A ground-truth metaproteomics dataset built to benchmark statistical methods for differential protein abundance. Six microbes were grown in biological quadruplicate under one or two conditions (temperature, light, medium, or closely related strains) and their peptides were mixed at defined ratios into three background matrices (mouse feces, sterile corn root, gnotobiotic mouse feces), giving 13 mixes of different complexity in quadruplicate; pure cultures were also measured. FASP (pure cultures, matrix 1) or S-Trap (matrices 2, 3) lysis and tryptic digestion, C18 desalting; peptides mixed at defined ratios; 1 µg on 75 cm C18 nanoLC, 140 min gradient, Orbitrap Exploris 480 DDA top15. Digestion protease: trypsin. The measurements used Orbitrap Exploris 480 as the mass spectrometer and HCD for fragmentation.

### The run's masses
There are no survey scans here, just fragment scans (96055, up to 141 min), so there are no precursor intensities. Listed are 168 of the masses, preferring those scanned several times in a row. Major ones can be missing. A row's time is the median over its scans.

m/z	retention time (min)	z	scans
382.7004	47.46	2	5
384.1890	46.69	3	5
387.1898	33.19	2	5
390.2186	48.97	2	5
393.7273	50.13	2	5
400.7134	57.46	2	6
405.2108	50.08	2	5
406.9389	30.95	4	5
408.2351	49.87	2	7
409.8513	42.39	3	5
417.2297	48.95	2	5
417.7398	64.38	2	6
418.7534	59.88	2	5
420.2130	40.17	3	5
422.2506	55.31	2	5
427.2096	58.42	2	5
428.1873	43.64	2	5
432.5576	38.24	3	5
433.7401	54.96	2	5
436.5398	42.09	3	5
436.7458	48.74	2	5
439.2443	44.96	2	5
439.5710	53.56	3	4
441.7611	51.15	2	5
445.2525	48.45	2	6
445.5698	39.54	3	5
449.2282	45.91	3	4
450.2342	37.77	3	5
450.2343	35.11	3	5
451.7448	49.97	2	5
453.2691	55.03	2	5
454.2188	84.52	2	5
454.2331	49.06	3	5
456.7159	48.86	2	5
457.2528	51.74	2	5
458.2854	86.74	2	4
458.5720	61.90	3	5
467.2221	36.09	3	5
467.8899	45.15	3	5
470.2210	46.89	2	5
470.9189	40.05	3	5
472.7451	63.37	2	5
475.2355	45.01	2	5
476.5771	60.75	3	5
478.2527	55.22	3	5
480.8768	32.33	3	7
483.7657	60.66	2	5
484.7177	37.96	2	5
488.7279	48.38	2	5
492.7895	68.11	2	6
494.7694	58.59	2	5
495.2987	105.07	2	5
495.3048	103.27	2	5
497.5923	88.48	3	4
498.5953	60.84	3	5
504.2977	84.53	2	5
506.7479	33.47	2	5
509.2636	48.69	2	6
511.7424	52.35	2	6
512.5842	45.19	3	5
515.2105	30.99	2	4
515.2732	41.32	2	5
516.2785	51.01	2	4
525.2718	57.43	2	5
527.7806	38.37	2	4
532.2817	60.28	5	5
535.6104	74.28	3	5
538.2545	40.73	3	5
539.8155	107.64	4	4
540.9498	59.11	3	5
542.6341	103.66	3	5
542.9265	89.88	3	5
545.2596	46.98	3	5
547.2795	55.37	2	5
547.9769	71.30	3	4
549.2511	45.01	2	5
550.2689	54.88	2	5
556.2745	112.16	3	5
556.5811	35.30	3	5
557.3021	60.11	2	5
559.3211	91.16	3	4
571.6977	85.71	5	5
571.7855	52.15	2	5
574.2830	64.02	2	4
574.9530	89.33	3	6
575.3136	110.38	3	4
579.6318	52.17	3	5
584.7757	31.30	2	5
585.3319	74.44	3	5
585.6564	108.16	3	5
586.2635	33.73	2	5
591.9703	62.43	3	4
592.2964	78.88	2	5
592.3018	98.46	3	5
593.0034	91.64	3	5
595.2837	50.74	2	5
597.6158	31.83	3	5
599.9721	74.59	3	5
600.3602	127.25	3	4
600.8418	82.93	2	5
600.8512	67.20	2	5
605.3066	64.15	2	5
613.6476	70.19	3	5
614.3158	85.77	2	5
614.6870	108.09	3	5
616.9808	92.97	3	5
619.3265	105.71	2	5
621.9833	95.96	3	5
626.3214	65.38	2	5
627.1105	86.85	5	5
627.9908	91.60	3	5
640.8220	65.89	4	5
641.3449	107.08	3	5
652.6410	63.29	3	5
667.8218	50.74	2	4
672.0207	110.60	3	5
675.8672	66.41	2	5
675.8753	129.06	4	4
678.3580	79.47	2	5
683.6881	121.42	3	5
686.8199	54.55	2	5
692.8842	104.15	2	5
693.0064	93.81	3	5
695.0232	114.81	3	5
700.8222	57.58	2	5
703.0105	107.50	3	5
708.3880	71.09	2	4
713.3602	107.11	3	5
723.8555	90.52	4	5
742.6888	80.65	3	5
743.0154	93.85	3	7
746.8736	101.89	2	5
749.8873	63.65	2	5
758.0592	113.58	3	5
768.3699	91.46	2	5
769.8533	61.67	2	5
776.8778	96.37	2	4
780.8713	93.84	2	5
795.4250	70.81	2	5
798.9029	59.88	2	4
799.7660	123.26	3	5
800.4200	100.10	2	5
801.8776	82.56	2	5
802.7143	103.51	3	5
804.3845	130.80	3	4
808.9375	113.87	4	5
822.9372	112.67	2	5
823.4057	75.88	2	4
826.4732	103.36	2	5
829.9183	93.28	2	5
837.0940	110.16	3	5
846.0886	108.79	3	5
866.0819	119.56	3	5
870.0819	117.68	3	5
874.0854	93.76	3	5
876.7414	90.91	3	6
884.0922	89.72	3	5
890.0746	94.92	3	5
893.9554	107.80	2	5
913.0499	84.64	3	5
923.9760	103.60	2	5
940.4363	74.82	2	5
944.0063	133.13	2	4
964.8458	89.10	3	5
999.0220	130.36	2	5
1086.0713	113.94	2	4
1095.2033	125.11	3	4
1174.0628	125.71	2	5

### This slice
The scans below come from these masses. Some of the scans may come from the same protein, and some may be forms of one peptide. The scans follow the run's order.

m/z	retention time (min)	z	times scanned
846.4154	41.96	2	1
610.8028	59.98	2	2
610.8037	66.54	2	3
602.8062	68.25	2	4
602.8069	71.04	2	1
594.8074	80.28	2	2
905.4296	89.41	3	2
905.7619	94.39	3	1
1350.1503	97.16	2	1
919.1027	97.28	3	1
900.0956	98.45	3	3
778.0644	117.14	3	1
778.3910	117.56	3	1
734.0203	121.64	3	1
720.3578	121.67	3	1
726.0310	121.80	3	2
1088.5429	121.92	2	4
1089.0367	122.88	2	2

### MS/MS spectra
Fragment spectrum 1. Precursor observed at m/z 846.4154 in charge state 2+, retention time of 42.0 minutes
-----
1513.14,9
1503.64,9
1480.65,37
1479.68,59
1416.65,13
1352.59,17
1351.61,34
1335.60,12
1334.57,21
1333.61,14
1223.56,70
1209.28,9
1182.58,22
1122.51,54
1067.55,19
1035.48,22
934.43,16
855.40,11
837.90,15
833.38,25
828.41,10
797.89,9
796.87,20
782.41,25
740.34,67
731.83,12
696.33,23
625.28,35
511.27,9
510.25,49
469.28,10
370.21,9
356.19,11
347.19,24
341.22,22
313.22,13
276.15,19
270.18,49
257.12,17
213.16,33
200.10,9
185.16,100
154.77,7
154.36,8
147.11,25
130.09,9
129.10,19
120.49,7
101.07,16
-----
ID: (ac)-MRLHSGVFPDYAEK
Conf.: about even, 55%
Not ruled out: none
Assigned peaks: y1-18 = 129.10 | y1-17 = 130.09 | y1 = 147.11 | y2 = 276.15 | y3 = 347.19 | y4 = 510.25 | y5 = 625.28 | precursor-17^2 = 837.90 | b9 = 1067.55 | b10 = 1182.58 | b12 = 1416.65

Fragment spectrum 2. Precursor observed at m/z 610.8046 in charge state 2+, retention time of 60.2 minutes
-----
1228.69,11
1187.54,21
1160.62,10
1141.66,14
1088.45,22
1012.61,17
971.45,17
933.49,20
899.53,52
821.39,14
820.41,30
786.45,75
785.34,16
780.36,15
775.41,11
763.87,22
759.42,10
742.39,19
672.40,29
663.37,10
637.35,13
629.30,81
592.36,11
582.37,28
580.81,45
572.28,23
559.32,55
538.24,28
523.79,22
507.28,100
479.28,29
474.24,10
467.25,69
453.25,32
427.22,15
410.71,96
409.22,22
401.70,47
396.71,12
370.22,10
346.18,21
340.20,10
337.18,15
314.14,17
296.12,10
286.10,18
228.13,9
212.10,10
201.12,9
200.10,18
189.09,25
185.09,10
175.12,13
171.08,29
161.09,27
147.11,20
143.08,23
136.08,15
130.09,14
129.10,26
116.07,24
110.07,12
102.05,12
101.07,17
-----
ID: AGAQLLEPM(ox)M(ox)K
Conf.: highly likely, 90%
Not ruled out: none
Assigned peaks: a2 = 101.07 | imm E = 102.05 | y1-18 = 129.10 | y1-17 = 130.09 | y1 = 147.11 | b3 = 200.10 | y4-64 = 474.24 | y4 = 538.24 | y6 = 780.36
Probably co-isolated: RVNHPSEILNIGQQVK, 3+, precursor 611.34. Ions: b3 = 370.22 | b4 = 507.28 | y5 = 559.32 | y6 = 672.40 | y7 = 786.45 | b7 = 820.41 | y8 = 899.53 | b8 = 933.49 | y9 = 1012.61 | y10 = 1141.66 | b10 = 1160.62 | y11 = 1228.69

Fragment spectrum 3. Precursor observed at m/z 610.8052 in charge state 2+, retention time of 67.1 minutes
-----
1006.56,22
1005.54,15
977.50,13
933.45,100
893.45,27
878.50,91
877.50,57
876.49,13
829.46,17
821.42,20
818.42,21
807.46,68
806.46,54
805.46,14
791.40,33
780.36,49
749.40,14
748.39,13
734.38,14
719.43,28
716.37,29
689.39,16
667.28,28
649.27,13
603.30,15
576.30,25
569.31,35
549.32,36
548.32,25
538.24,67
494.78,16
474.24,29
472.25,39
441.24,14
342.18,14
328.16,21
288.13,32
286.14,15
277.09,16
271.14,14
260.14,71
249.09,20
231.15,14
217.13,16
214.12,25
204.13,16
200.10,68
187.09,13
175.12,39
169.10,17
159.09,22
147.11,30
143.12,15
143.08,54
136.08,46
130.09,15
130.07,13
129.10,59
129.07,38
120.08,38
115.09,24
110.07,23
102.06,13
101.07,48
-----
Same precursor as scan 2, but 7 min later. Recurring here: scan 2's b3, y1, y4 and y6.
ID: AGAQLLEPM(ox)M(ox)K
Conf.: almost certain, 99%
Not ruled out: none
Assigned peaks: a2 = 101.07 | imm E = 102.06 | b2 = 129.07 | y1-18 = 129.10 | y1-17 = 130.09 | y1 = 147.11 | b3 = 200.10 | b4 = 328.16 | b5 = 441.24 | y4-64 = 474.24 | y4 = 538.24 | y5-18 = 649.27 | y5 = 667.28 | y6-64 = 716.37 | y6 = 780.36 | y7 = 893.45
Probably co-isolated: AAAQASGLPLYR, 2+, precursor 609.34. Ions: b2 = 143.08 | y1 = 175.12 | b3 = 214.12 | b4 = 342.18 | y4 = 548.32 | y7 = 805.46

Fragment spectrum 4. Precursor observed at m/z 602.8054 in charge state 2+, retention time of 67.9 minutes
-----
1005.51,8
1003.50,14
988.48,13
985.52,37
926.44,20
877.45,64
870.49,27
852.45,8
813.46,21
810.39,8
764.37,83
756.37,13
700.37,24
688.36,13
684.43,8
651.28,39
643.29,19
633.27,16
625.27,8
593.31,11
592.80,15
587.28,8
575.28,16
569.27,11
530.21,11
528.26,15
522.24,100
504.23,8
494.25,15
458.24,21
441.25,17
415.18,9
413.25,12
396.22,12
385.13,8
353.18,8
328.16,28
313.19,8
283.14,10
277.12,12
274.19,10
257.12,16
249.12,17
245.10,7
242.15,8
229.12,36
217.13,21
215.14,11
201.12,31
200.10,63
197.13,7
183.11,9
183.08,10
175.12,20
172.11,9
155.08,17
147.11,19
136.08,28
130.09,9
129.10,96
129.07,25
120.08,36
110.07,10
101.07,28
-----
Compared with scan 2, this peptide measures about 16.00 Da lighter. Recurring here: that scan's b3 and y1. Shifted by that mass: that scan's y4 to 522.24, y6 to 764.37.
ID: AGAQLLEPMM(ox)K
Conf.: about even, 55%
Not ruled out: AGAQLLEPM(ox)MK - about even, 40%
The site of the modification is ambiguous.
Assigned peaks, assuming the first: a2 = 101.07 | b2 = 129.07 | y1-18 = 129.10 | y1-17 = 130.09 | y1 = 147.11 | a3 = 172.11 | b3 = 200.10 | internal QL = 242.15 | internal GAQ = 257.12 | y2-17 = 277.12 | internal AQL = 313.19 | b4 = 328.16 | a5 = 413.25 | b5 = 441.25 | y4-64 = 458.24 | y8-18^2 = 494.25 | y4-18 = 504.23 | y4 = 522.24 | y5-64 = 587.28 | y5-18 = 633.27 | y5 = 651.28 | y6-64 = 700.37 | y6 = 764.37 | y7-64 = 813.46 | y7 = 877.45 | y8-17 = 988.48 | y8 = 1005.51

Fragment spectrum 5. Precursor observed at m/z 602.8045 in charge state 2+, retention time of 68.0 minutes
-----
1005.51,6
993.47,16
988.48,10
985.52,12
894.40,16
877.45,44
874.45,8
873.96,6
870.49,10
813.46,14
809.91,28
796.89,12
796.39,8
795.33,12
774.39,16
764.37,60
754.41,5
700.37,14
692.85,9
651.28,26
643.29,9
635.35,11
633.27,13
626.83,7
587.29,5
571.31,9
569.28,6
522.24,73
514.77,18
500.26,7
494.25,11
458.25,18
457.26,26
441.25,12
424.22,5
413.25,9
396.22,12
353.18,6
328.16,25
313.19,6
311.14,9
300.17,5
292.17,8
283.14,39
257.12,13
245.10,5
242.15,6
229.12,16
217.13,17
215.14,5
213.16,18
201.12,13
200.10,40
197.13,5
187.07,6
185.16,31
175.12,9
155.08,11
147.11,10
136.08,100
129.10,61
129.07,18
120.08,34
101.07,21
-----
Compared with scan 2, this peptide measures about 16.00 Da lighter. The peaks in common include scan 2's b3 and y1. Moved by the same mass: that scan's y4 to 522.24, y6 to 764.37.
ID: AGAQLLEPMM(ox)K
Conf.: about even, 55%
Not ruled out: AGAQLLEPM(ox)MK - about even, 40%
The site of the modification is ambiguous.
Assigned peaks, assuming the first: a2 = 101.07 | b2 = 129.07 | y1-18 = 129.10 | y1 = 147.11 | b3 = 200.10 | internal GAQ = 257.12 | a4 = 300.17 | b4-17 = 311.14 | internal AQL = 313.19 | b4 = 328.16 | a5 = 413.25 | b5-17 = 424.22 | b5 = 441.25 | y4-64 = 458.25 | y8-18^2 = 494.25 | y4 = 522.24 | y5-64 = 587.29 | y5-18 = 633.27 | y5 = 651.28 | y6-64 = 700.37 | y6 = 764.37 | y7-64 = 813.46 | y7 = 877.45 | y8-17 = 988.48 | y8 = 1005.51

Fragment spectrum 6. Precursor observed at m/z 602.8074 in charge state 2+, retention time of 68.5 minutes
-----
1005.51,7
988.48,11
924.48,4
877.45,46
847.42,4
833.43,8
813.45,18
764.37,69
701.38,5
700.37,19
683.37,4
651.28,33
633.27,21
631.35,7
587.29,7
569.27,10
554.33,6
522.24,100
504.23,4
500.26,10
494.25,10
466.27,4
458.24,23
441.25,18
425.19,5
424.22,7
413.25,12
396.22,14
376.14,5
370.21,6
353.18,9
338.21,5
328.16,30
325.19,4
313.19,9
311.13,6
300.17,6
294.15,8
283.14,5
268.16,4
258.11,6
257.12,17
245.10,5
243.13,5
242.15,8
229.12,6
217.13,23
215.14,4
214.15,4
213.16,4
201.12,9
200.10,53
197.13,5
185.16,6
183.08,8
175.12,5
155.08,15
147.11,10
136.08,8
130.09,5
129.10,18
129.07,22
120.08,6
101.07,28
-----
Against scan 2, this peptide measures about 15.99 Da lighter. Recurring here: scan 2's b3 and y1. Moved by the same mass: that scan's y4 to 522.24, y6 to 764.37.
ID: AGAQLLEPMM(ox)K
Conf.: highly likely, 90%
Not ruled out: AGAQLLEPM(ox)MK - less likely, 5%
The site of the modification is ambiguous.
Assigned peaks, assuming the first: a2 = 101.07 | b2 = 129.07 | y1-18 = 129.10 | y1-17 = 130.09 | y1 = 147.11 | b3 = 200.10 | internal QL-28 = 214.15 | internal LE-28 = 215.14 | internal QL = 242.15 | internal LE = 243.13 | internal GAQ = 257.12 | y2 = 294.15 | a4 = 300.17 | b4-17 = 311.13 | internal AQL = 313.19 | b4 = 328.16 | internal GAQL = 370.21 | internal PMM(ox) = 376.14 | a5 = 413.25 | b5-17 = 424.22 | y3 = 425.19 | b5 = 441.25 | y4-64 = 458.24 | y8-18^2 = 494.25 | y4-18 = 504.23 | y4 = 522.24 | b6 = 554.33 | y5-64 = 587.29 | y5-18 = 633.27 | y5 = 651.28 | b7 = 683.37 | y6-64 = 700.37 | y6 = 764.37 | y7-64 = 813.45 | y7 = 877.45 | y8-17 = 988.48 | y8 = 1005.51

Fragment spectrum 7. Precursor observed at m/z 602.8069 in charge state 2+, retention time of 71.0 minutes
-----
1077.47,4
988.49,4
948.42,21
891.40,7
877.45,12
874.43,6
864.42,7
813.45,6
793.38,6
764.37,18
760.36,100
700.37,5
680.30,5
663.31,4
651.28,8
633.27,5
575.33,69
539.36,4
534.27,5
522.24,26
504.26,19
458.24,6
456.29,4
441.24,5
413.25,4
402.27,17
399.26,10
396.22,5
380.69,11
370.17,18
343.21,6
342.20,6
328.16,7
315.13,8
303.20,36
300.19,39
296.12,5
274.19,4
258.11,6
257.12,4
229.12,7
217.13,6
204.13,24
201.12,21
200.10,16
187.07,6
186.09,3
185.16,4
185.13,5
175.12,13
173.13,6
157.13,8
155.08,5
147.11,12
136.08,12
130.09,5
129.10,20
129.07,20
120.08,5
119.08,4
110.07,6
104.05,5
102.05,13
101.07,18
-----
The same precursor as scan 6, but 3 min later. Shared peaks include that scan's b3, b4, b5, y1, y4, y5, y6 and y7.
ID: AGAQLLEPMM(ox)K
Conf.: about even, 50%
Not ruled out: AGAQLLEPM(ox)MK - about even, 45%
The site of the modification is ambiguous.
Assigned peaks, assuming the first: a2 = 101.07 | imm E = 102.05 | imm M = 104.05 | b2 = 129.07 | y1-18 = 129.10 | y1-17 = 130.09 | y1 = 147.11 | b3 = 200.10 | internal GAQ = 257.12 | b4 = 328.16 | a5 = 413.25 | b5 = 441.24 | y4-64 = 458.24 | y4 = 522.24 | y5-18 = 633.27 | y5 = 651.28 | y6-64 = 700.37 | y6 = 764.37 | y7-64 = 813.45 | y7 = 877.45 | y8-17 = 988.49
Probably co-isolated: GAEGMPEMLDR, 2+, precursor 603.27. Ions: y1 = 175.12 | b3 = 258.11 | b4 = 315.13 | y4 = 534.27 | y5 = 663.31 | y6 = 760.36 | y7 = 891.40 | y8 = 948.42 | y9 = 1077.47

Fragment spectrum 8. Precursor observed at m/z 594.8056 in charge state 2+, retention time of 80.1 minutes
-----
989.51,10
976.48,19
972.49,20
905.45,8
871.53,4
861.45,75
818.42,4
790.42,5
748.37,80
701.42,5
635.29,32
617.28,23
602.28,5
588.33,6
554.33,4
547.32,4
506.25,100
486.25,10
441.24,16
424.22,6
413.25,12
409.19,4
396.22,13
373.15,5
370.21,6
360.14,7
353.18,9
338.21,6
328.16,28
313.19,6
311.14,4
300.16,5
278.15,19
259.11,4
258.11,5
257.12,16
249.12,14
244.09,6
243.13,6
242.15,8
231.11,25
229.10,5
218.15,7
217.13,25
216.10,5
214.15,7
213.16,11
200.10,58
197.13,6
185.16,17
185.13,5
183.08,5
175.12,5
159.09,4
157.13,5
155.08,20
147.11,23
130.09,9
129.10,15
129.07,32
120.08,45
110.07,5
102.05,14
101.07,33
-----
Compared with scan 6, the neutral mass is about 16.00 Da lighter. Shared peaks include scan 6's b2, b3, b4, b5, b6 and y1. Moved by the same mass: scan 6's y2 to 278.15, y3 to 409.19, y4 to 506.25, y5 to 635.29, y6 to 748.37.
ID: AGAQLLEPMMK
Conf.: highly likely, 90%
Not ruled out: none
Assigned peaks: a2 = 101.07 | imm E = 102.05 | b2 = 129.07 | y1-18 = 129.10 | y1-17 = 130.09 | y1 = 147.11 | b3 = 200.10 | internal QL-28 = 214.15 | internal QL = 242.15 | internal LE = 243.13 | internal GAQ = 257.12 | y2 = 278.15 | b4-17 = 311.14 | internal AQL = 313.19 | b4 = 328.16 | internal PMM = 360.14 | internal GAQL = 370.21 | y3 = 409.19 | a5 = 413.25 | b5-17 = 424.22 | b5 = 441.24 | y8-18^2 = 486.25 | y4 = 506.25 | b6 = 554.33 | y5-18 = 617.28 | y5 = 635.29 | y6 = 748.37 | y7 = 861.45 | y8-17 = 972.49 | y8 = 989.51
Probably co-isolated: VLADGWTAVTR, 2+, precursor 594.82. Ions: y1 = 175.12 | b2 = 213.16 | y5 = 547.32 | y7 = 790.42 | y8 = 905.45 | y9 = 976.48

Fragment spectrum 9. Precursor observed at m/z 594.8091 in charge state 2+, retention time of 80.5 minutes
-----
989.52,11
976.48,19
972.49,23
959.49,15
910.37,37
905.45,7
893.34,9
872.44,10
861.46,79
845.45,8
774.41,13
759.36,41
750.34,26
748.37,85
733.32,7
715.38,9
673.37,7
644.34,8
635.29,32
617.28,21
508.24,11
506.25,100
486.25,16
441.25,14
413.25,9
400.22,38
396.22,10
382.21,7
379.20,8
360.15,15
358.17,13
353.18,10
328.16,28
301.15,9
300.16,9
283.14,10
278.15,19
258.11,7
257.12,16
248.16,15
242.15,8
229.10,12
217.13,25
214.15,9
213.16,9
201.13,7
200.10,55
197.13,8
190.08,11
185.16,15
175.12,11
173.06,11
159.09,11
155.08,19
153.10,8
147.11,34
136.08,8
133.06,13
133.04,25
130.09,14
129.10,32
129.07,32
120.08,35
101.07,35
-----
The same precursor as scan 8 and at about the same time. Shared peaks include scan 8's b5, y1, y2, y4, y5, y6, y7 and y8.
ID: AGAQLLEPMMK
Conf.: almost certain, 99%
Not ruled out: none
Assigned peaks: a2 = 101.07 | b2 = 129.07 | y1-18 = 129.10 | y1-17 = 130.09 | y1 = 147.11 | b3 = 200.10 | internal QL-28 = 214.15 | internal PM = 229.10 | internal QL = 242.15 | internal GAQ = 257.12 | y2 = 278.15 | b4 = 328.16 | a5 = 413.25 | b5 = 441.25 | y8-18^2 = 486.25 | y4 = 506.25 | y5-18 = 617.28 | y5 = 635.29 | y6 = 748.37 | y7 = 861.46 | y8-17 = 972.49 | y8 = 989.52

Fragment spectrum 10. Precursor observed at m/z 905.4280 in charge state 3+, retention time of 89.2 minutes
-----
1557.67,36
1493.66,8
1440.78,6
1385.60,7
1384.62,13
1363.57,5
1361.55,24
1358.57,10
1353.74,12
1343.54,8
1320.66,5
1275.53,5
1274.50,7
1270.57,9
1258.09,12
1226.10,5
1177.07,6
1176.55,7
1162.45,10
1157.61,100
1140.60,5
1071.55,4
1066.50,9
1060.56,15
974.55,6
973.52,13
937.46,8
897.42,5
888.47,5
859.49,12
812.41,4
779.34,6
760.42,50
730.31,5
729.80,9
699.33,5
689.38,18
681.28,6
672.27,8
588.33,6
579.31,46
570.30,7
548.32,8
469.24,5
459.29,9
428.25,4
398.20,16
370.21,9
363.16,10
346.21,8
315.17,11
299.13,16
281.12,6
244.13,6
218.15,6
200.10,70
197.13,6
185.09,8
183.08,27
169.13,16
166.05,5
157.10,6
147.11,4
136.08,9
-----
ID: AQYTM(ox)TFDHYSPVPSNVATEIQAK
Conf.: almost certain, 99%
Not ruled out: none
Assigned peaks: imm Y = 136.08 | y1 = 147.11 | internal SP-28 = 157.10 | internal PV-28 = 169.13 | b2-17 = 183.08 | internal SP = 185.09 | internal PV = 197.13 | b2 = 200.10 | y2 = 218.15 | internal PSN-18 = 281.12 | internal PSN = 299.13 | y3 = 346.21 | b3 = 363.16 | internal VPSN = 398.20 | y4 = 459.29 | y11-18^2 = 570.30 | y11^2 = 579.31 | y5 = 588.33 | b11-18^2 = 672.27 | b11^2 = 681.28 | y6 = 689.38 | b12^2 = 729.80 | y7 = 760.42 | b13^2 = 779.34 | y8 = 859.49 | y9 = 973.52 | y10 = 1060.56 | y11-17 = 1140.60 | y11 = 1157.61 | y21^2 = 1176.55 | y22^2 = 1258.09 | b10 = 1274.50 | b11-18 = 1343.54 | y13 = 1353.74 | b11 = 1361.55 | y14 = 1440.78 | b13 = 1557.67

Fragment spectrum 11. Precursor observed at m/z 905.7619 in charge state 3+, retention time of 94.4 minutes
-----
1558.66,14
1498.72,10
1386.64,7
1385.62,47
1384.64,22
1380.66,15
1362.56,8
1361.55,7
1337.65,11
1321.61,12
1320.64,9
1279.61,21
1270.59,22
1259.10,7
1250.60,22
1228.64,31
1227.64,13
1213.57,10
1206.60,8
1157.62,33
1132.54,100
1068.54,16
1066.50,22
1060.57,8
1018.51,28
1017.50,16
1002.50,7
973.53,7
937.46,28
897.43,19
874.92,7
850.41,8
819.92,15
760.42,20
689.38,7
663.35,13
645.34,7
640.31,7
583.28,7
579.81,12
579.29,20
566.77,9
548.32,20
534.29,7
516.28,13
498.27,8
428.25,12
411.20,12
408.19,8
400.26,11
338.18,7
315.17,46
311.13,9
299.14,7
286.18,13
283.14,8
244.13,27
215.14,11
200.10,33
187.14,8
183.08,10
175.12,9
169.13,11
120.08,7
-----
ID: AQYTM(ox)TFDHYSPVPSNVATEIQAK with an M+1 precursor
Conf.: about even, 50%
Not ruled out: none
Assigned peaks: imm F = 120.08 | b2-17 = 183.08 | b2 = 200.10 | y6 = 689.38 | y7 = 760.42 | y9 = 973.53 | y10 = 1060.57 | y11 = 1157.62 | b11 = 1361.55 | b11+i = 1362.56

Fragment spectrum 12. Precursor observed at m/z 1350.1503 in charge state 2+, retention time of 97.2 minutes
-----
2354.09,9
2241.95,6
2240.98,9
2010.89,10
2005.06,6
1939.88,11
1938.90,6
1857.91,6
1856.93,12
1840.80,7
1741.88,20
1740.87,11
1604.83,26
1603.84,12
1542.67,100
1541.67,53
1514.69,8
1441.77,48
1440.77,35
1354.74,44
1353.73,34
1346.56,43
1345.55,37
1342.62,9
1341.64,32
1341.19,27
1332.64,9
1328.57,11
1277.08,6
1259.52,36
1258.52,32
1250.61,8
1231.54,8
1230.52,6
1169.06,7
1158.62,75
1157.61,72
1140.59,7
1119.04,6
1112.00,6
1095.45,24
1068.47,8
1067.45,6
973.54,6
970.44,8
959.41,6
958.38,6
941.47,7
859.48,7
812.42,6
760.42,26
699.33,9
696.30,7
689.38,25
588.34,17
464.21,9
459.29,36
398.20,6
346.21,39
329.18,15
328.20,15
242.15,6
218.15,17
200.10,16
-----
ID: AQYTMTFDHYSPVPSNVATEIQAK with an M+1 precursor
Conf.: more likely than not, 80%
Not ruled out: AQYTMTFDHYSPVPSN(deam)VATEIQAK - less likely, 20%
Deamidation and a 13C precursor both add about 1 Da.
Assigned peaks, assuming the first: b2 = 200.10 | y2 = 218.15 | internal IQ = 242.15 | y3-18 = 328.20 | y3-17 = 329.18 | y3 = 346.21 | internal VPSN = 398.20 | y4 = 459.29 | b4 = 464.21 | y5 = 588.34 | y6 = 689.38 | b6 = 696.30 | y7 = 760.42 | y8 = 859.48 | b8 = 958.38 | y9 = 973.54 | a9 = 1067.45 | b9 = 1095.45 | b20-17^2 = 1112.00 | y11-17 = 1140.59 | y11 = 1157.61 | y11+i = 1158.62 | a10 = 1230.52 | b10 = 1258.52 | b10+i = 1259.52 | b11 = 1345.55 | b11+i = 1346.56 | y13 = 1353.73 | y13+i = 1354.74 | y14 = 1440.77 | y14+i = 1441.77 | b13 = 1541.67 | b13+i = 1542.67 | y15 = 1603.84 | y16 = 1740.87 | y16+i = 1741.88

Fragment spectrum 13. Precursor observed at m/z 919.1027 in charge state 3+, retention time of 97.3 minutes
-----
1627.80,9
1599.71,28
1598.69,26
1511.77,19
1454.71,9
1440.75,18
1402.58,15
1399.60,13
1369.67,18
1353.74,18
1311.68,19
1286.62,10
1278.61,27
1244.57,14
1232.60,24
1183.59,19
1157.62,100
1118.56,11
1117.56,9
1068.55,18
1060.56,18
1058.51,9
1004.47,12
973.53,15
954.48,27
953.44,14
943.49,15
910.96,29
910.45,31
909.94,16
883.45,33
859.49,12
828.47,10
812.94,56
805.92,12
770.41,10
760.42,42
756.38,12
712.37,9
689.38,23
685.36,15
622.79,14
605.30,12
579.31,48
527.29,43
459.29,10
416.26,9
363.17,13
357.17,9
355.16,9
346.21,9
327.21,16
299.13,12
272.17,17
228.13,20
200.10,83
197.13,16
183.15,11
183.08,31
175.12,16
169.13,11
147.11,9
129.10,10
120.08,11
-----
Against scan 10, the neutral mass is about 41.02 Da heavier. The peaks in common include scan 10's y6, y7, y8, y9, y10, y11, y11^2 and y13. Moved by the same mass, divided by the ion's charge: that scan's b11 to 1402.58, b13 to 1598.69, y22^2 to 1278.61.
ID: AQYTMTFDH(cam)YSPVPSNVATEIQAK
Conf.: more likely than not, 65%
Not ruled out: AQYTMTFD(cam)HYSPVPSNVATEIQAK - less likely, 5%
The site of the modification is ambiguous.
Assigned peaks, assuming the first: imm F = 120.08 | y1-18 = 129.10 | y1 = 147.11 | internal PV-28 = 169.13 | b2-17 = 183.08 | internal PV = 197.13 | b2 = 200.10 | internal PSN = 299.13 | y3 = 346.21 | b3 = 363.17 | y4 = 459.29 | y11^2 = 579.31 | y6 = 689.38 | y14-17^2 = 712.37 | y7 = 760.42 | y8 = 859.49 | y9 = 973.53 | y10 = 1060.56 | y11 = 1157.62 | y22^2 = 1278.61 | y13 = 1353.74 | b11 = 1402.58 | b13 = 1598.69 | b13+i = 1599.71

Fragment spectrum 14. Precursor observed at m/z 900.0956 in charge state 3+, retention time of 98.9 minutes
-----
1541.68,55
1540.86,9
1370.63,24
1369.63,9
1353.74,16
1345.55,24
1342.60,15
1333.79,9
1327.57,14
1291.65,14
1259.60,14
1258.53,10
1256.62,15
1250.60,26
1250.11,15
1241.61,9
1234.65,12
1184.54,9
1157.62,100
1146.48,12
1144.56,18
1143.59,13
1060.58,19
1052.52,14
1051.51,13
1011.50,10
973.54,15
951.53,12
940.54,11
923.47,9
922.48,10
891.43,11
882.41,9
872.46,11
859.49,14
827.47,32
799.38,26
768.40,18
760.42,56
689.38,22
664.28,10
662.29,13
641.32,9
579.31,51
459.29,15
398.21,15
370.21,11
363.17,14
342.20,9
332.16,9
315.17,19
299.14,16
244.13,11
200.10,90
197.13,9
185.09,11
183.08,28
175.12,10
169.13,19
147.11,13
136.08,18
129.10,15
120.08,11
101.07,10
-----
Compared with scan 10, the neutral mass is about 16.00 Da lighter. Shared peaks include that scan's y6, y7, y8, y9, y10, y11, y11^2 and y13. Shifted by that mass, divided by the ion's charge: scan 10's b10 to 1258.53, b11 to 1345.55, b13 to 1541.68, y22^2 to 1250.11.
ID: AQYTMTFDHYSPVPSNVATEIQAK
Conf.: almost certain, 99%
Not ruled out: none
Assigned peaks: imm Q = 101.07 | imm F = 120.08 | y1-18 = 129.10 | imm Y = 136.08 | y1 = 147.11 | internal PV-28 = 169.13 | b2-17 = 183.08 | internal SP = 185.09 | internal PV = 197.13 | b2 = 200.10 | internal PSN = 299.14 | b3 = 363.17 | internal VPSN = 398.21 | y4 = 459.29 | y11^2 = 579.31 | b11-18^2 = 664.28 | y6 = 689.38 | y7 = 760.42 | y8 = 859.49 | y9 = 973.54 | y19^2 = 1052.52 | y10 = 1060.58 | y11 = 1157.62 | y22-17^2 = 1241.61 | y22^2 = 1250.11 | b10 = 1258.53 | b11 = 1345.55 | y13 = 1353.74 | b13 = 1541.68

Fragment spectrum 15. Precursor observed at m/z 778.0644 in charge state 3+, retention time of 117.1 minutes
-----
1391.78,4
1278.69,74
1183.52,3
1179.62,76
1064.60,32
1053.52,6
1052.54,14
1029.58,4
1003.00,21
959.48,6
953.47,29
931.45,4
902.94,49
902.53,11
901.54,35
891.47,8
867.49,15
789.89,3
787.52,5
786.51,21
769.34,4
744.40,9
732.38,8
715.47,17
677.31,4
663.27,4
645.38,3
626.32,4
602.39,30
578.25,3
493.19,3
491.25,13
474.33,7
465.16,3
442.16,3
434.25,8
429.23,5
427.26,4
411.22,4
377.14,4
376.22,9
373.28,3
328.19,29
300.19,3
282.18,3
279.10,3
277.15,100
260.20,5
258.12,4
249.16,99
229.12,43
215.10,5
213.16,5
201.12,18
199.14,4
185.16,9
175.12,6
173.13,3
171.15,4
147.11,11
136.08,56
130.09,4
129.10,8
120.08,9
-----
ID: VEVVTPEDYVGDVIGDLNSRR
Conf.: highly likely, 90%
Not ruled out: none
Assigned peaks: imm Y = 136.08 | y1 = 175.12 | a2 = 201.12 | b2 = 229.12 | a3 = 300.19 | b3 = 328.19 | b4 = 427.26 | internal EVVT = 429.23 | y5 = 645.38 | y13^2 = 732.38 | y14^2 = 789.89 | y16^2 = 902.94 | y17^2 = 953.47 | y18^2 = 1003.00 | y9 = 1029.58 | y19^2 = 1052.54
Probably co-isolated: YLVDYDAIGATLIK, 2+, precursor 777.92. Ions: y1 = 147.11 | y2 = 260.20 | b2 = 277.15 | y3 = 373.28 | b3 = 376.22 | y4 = 474.33 | b4 = 491.25 | y6 = 602.39 | y7 = 715.47 | b6 = 769.34 | y8 = 786.51 | y9 = 901.54 | y10 = 1064.60 | y11 = 1179.62 | y12 = 1278.69 | y13 = 1391.78

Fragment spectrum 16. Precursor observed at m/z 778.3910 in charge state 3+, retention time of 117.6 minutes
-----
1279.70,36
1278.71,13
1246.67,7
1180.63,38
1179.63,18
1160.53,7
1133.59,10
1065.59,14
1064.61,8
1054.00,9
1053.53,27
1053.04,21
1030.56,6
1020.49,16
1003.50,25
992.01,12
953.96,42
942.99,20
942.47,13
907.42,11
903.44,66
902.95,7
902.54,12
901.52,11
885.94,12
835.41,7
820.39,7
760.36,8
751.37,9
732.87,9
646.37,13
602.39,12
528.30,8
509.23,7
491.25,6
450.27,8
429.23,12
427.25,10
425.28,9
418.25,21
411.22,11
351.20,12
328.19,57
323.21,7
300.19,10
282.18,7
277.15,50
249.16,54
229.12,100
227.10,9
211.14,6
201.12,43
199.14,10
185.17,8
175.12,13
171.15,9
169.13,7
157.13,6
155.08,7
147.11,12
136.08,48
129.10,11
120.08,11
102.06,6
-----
Relative to scan 15, this peptide measures about 0.98 Da heavier. The peaks in common include that scan's b2, b3, b4 and y1. Shifted by that mass, divided by the ion's charge: that scan's y5 to 646.37, y9 to 1030.56, y13^2 to 732.87, y16^2 to 903.44, y17^2 to 953.96.
ID: VEVVTPEDYVGDVIGDLN(deam)SRR
Conf.: highly likely, 85%
Not ruled out: none
Assigned peaks: imm E = 102.06 | imm Y = 136.08 | internal VV-28 = 171.15 | y1 = 175.12 | internal VV = 199.14 | a2 = 201.12 | internal PE = 227.10 | b2 = 229.12 | a3 = 300.19 | b3 = 328.19 | y3 = 418.25 | b4 = 427.25 | internal EVVT = 429.23 | b5 = 528.30 | y5 = 646.37 | y13^2 = 732.87 | y16^2 = 903.44 | y17^2 = 953.96 | y18^2 = 1003.50 | y9 = 1030.56 | y19^2 = 1053.04

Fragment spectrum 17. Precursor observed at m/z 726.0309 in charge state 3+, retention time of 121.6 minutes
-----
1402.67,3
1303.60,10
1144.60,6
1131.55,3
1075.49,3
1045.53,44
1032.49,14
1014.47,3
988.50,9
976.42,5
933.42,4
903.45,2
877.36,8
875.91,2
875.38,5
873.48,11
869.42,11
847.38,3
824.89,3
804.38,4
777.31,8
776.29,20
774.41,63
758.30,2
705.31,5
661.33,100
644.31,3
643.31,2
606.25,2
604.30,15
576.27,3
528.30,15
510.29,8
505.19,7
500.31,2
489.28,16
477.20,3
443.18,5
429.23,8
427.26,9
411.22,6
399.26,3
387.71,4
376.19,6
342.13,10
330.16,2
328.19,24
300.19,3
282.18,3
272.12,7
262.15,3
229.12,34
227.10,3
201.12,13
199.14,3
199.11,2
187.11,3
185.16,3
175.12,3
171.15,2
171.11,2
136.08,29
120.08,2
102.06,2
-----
Against scan 15, the neutral mass is about 156.10 Da lighter. Shared peaks include scan 15's b2, b3, b4 and y1. Moved by the same mass, divided by the ion's charge: that scan's y5 to 489.28 (y4 here), y9 to 873.48 (y8 here), y16^2 to 824.89 (y15^2 here).
ID: VEVVTPEDYVGDVIGDLNSR
Conf.: almost certain, 99%
Not ruled out: none
Assigned peaks: imm E = 102.06 | imm Y = 136.08 | internal IG = 171.11 | internal VV-28 = 171.15 | y1 = 175.12 | internal TP = 199.11 | internal VV = 199.14 | a2 = 201.12 | internal PE = 227.10 | b2 = 229.12 | y2 = 262.15 | internal VGD = 272.12 | a3 = 300.19 | b3 = 328.19 | internal PED = 342.13 | y3 = 376.19 | y7^2 = 387.71 | a4 = 399.26 | b4 = 427.26 | internal EVVT = 429.23 | internal TPED = 443.18 | y4 = 489.28 | internal PEDY = 505.19 | b5-18 = 510.29 | b5 = 528.30 | y5 = 604.30 | y6-17 = 644.31 | y6 = 661.33 | y7 = 774.41 | y15^2 = 824.89 | b8 = 869.42 | y8 = 873.48 | y9 = 988.50 | b9-18 = 1014.47 | b9 = 1032.49 | y10 = 1045.53 | b10 = 1131.55 | y11 = 1144.60 | b12 = 1303.60 | b13 = 1402.67

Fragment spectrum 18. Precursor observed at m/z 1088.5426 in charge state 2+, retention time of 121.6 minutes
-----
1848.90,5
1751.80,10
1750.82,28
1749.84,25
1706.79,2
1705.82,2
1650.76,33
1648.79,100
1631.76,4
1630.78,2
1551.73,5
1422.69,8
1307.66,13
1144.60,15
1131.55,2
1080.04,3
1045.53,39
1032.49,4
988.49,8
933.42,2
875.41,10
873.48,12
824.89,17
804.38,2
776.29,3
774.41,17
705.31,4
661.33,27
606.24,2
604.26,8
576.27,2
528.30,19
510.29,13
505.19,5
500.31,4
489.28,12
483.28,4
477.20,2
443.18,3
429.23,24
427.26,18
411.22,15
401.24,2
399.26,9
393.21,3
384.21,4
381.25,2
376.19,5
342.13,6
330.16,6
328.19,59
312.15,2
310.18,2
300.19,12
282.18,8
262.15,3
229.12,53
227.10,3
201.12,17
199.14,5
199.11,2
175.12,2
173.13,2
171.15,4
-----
Same neutral mass as scan 17, in a different charge state and at about the same time. Recurring here: scan 17's y3, y4, y6, y7, y8, y10, y11 and y15^2.
ID: VEVVTPEDYVGDVIGDLNSR
Conf.: almost certain, 99%
Not ruled out: none
Assigned peaks: internal VV-28 = 171.15 | y1 = 175.12 | internal TP = 199.11 | internal VV = 199.14 | a2 = 201.12 | internal PE = 227.10 | b2 = 229.12 | y2 = 262.15 | a3 = 300.19 | b3-18 = 310.18 | b3 = 328.19 | internal PED = 342.13 | y3 = 376.19 | a4 = 399.26 | b4 = 427.26 | internal EVVT = 429.23 | internal TPED = 443.18 | y4 = 489.28 | a5 = 500.31 | internal PEDY = 505.19 | b5-18 = 510.29 | b5 = 528.30 | internal PEDYV = 604.26 | y6 = 661.33 | y7 = 774.41 | y15^2 = 824.89 | y8 = 873.48 | y16^2 = 875.41 | b9 = 1032.49 | y10 = 1045.53 | b10 = 1131.55 | y11 = 1144.60 | y12 = 1307.66 | y13 = 1422.69 | y14 = 1551.73 | y15-18 = 1630.78 | y15-17 = 1631.76 | y15 = 1648.79 | y16 = 1749.84 | y17 = 1848.90

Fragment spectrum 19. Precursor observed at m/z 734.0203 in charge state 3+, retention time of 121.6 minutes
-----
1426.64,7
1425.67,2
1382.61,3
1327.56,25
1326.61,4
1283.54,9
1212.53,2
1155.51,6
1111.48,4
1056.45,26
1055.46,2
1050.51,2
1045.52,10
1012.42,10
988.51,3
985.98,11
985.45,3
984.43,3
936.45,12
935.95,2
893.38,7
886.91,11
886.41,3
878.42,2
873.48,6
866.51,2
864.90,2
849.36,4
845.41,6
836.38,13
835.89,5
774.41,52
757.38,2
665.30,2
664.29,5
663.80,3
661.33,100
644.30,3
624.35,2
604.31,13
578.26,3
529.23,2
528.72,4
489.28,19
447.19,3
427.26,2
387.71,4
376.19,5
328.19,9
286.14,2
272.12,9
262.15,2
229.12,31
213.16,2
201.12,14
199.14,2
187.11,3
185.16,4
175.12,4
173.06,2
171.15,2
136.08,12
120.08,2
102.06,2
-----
Relative to scan 17, this peptide measures about 23.97 Da heavier. Recurring here: scan 17's y4, y5, y6, y7, y7^2, y8, y9 and y10. Moved by the same mass: scan 17's b8 to 893.38, b9 to 1056.45, b10 to 1155.51, b12 to 1327.56, b13 to 1426.64.
ID: VEVVTPEDYVGDVIGDLNSR + an aluminium ion in place of three protons (+23.958 Da) (site open)
Conf.: highly likely, 90%
Not ruled out: none
Assigned peaks: imm E = 102.06 | imm Y = 136.08 | internal VV-28 = 171.15 | internal GD = 173.06 | y1 = 175.12 | internal VI-28 = 185.16 | internal VV = 199.14 | a2 = 201.12 | internal VI = 213.16 | b2 = 229.12 | y2 = 262.15 | internal VGD = 272.12 | internal IGD = 286.14 | b3 = 328.19 | y3 = 376.19 | y7^2 = 387.71 | b4 = 427.26 | y4 = 489.28 | y5 = 604.31 | y6-17 = 644.30 | y6 = 661.33 | y7-17 = 757.38 | y7 = 774.41 | y8 = 873.48 | b8 = 893.38 | y9 = 988.51 | y10 = 1045.52 | b9 = 1056.45 | b10 = 1155.51 | b11 = 1212.53 | b12 = 1327.56 | b13 = 1426.64

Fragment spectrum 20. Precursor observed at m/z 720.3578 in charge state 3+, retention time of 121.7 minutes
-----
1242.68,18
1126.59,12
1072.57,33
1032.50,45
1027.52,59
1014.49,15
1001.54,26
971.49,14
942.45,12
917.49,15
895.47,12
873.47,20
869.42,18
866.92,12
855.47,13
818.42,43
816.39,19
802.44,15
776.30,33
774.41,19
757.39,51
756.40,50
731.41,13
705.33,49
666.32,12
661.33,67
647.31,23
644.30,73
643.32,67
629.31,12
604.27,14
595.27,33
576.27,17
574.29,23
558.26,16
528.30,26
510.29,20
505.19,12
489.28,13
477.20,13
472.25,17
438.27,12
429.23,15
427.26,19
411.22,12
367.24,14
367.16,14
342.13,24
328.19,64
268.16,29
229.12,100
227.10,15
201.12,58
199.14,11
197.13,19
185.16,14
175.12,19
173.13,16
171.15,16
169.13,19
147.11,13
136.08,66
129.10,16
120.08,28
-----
ID: no peptide assigned

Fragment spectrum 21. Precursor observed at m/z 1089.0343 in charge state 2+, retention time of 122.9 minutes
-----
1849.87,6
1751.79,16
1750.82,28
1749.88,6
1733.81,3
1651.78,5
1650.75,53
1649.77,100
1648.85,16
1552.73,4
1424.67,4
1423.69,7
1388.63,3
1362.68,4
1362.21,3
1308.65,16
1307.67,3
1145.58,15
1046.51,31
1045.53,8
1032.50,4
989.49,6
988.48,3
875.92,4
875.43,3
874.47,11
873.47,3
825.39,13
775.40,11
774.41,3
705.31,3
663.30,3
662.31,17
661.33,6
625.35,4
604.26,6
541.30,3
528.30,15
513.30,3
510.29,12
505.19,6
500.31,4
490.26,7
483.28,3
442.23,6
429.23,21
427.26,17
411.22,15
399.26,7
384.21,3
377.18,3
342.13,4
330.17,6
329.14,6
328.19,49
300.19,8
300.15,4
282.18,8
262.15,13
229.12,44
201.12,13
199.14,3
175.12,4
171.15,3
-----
Compared with scan 17, this peptide measures about 0.98 Da heavier. Recurring here: scan 17's b2, b3, b4, b5, b9, y1 and y2. Shifted by that mass: that scan's y3 to 377.18, y4 to 490.26, y6 to 662.31, y7 to 775.40, y8 to 874.47.
ID: VEVVTPEDYVGDVIGDLN(deam)SR
Conf.: almost certain, 99%
Not ruled out: none
Assigned peaks: internal VV-28 = 171.15 | y1 = 175.12 | internal VV = 199.14 | a2 = 201.12 | b2 = 229.12 | y2 = 262.15 | a3 = 300.19 | b3 = 328.19 | internal PED = 342.13 | y3 = 377.18 | a4 = 399.26 | b4 = 427.26 | internal EVVT = 429.23 | y4 = 490.26 | a5 = 500.31 | internal PEDY = 505.19 | b5-18 = 510.29 | b5 = 528.30 | y6 = 662.31 | y7 = 775.40 | y15^2 = 825.39 | y8 = 874.47 | y16^2 = 875.92 | y9 = 989.49 | b9 = 1032.50 | y10 = 1046.51 | y11 = 1145.58 | y12 = 1308.65 | y13 = 1423.69 | y14 = 1552.73 | y15 = 1649.77 | y16-17 = 1733.81 | y16 = 1750.82 | y17 = 1849.87

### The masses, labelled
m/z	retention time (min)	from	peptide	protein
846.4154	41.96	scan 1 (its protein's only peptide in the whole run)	(ac)-MRLHSGVFPDYAEK (uncertain)	atl, if the peptide is right (rests on one peptide)
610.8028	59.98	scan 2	AGAQLLEPM(ox)M(ox)K	fusA
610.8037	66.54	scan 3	AGAQLLEPM(ox)M(ox)K	fusA
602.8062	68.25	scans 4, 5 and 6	AGAQLLEPMM(ox)K (site uncertain)	fusA
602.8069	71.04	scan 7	AGAQLLEPMM(ox)K (site uncertain)	fusA
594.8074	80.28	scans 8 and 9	AGAQLLEPMMK	fusA
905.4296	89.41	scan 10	AQYTM(ox)TFDHYSPVPSNVATEIQAK	fusA
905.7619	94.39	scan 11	AQYTM(ox)TFDHYSPVPSNVATEIQAK with an M+1 precursor (uncertain)	fusA, if the peptide is right
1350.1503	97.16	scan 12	AQYTMTFDHYSPVPSNVATEIQAK with an M+1 precursor (uncertain)	fusA
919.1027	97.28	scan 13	AQYTMTFDH(cam)YSPVPSNVATEIQAK (uncertain)	fusA, if the peptide is right
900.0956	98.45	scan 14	AQYTMTFDHYSPVPSNVATEIQAK	fusA
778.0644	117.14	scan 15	VEVVTPEDYVGDVIGDLNSRR	fusA
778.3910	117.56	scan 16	VEVVTPEDYVGDVIGDLN(deam)SRR	fusA
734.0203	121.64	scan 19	VEVVTPEDYVGDVIGDLNSR and an aluminium ion in place of three protons (+23.958 Da), position not fixed by the fragments	fusA
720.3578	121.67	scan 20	not assigned	-
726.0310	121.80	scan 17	VEVVTPEDYVGDVIGDLNSR	fusA
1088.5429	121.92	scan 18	VEVVTPEDYVGDVIGDLNSR	fusA
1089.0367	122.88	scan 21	VEVVTPEDYVGDVIGDLN(deam)SR	fusA

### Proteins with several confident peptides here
- Scans 2, 3, 4, 5, 6, 7, 8, 9, 10, 12, 14, 15, 16, 17, 18, 19 and 21: 4 peptides of Elongation factor G (fusA, Q1MIE4, Rhizobium johnstonii). These scans cover residues 601-632 and 671-694 of its 699 residues. Scans 11 and 13 may belong here too.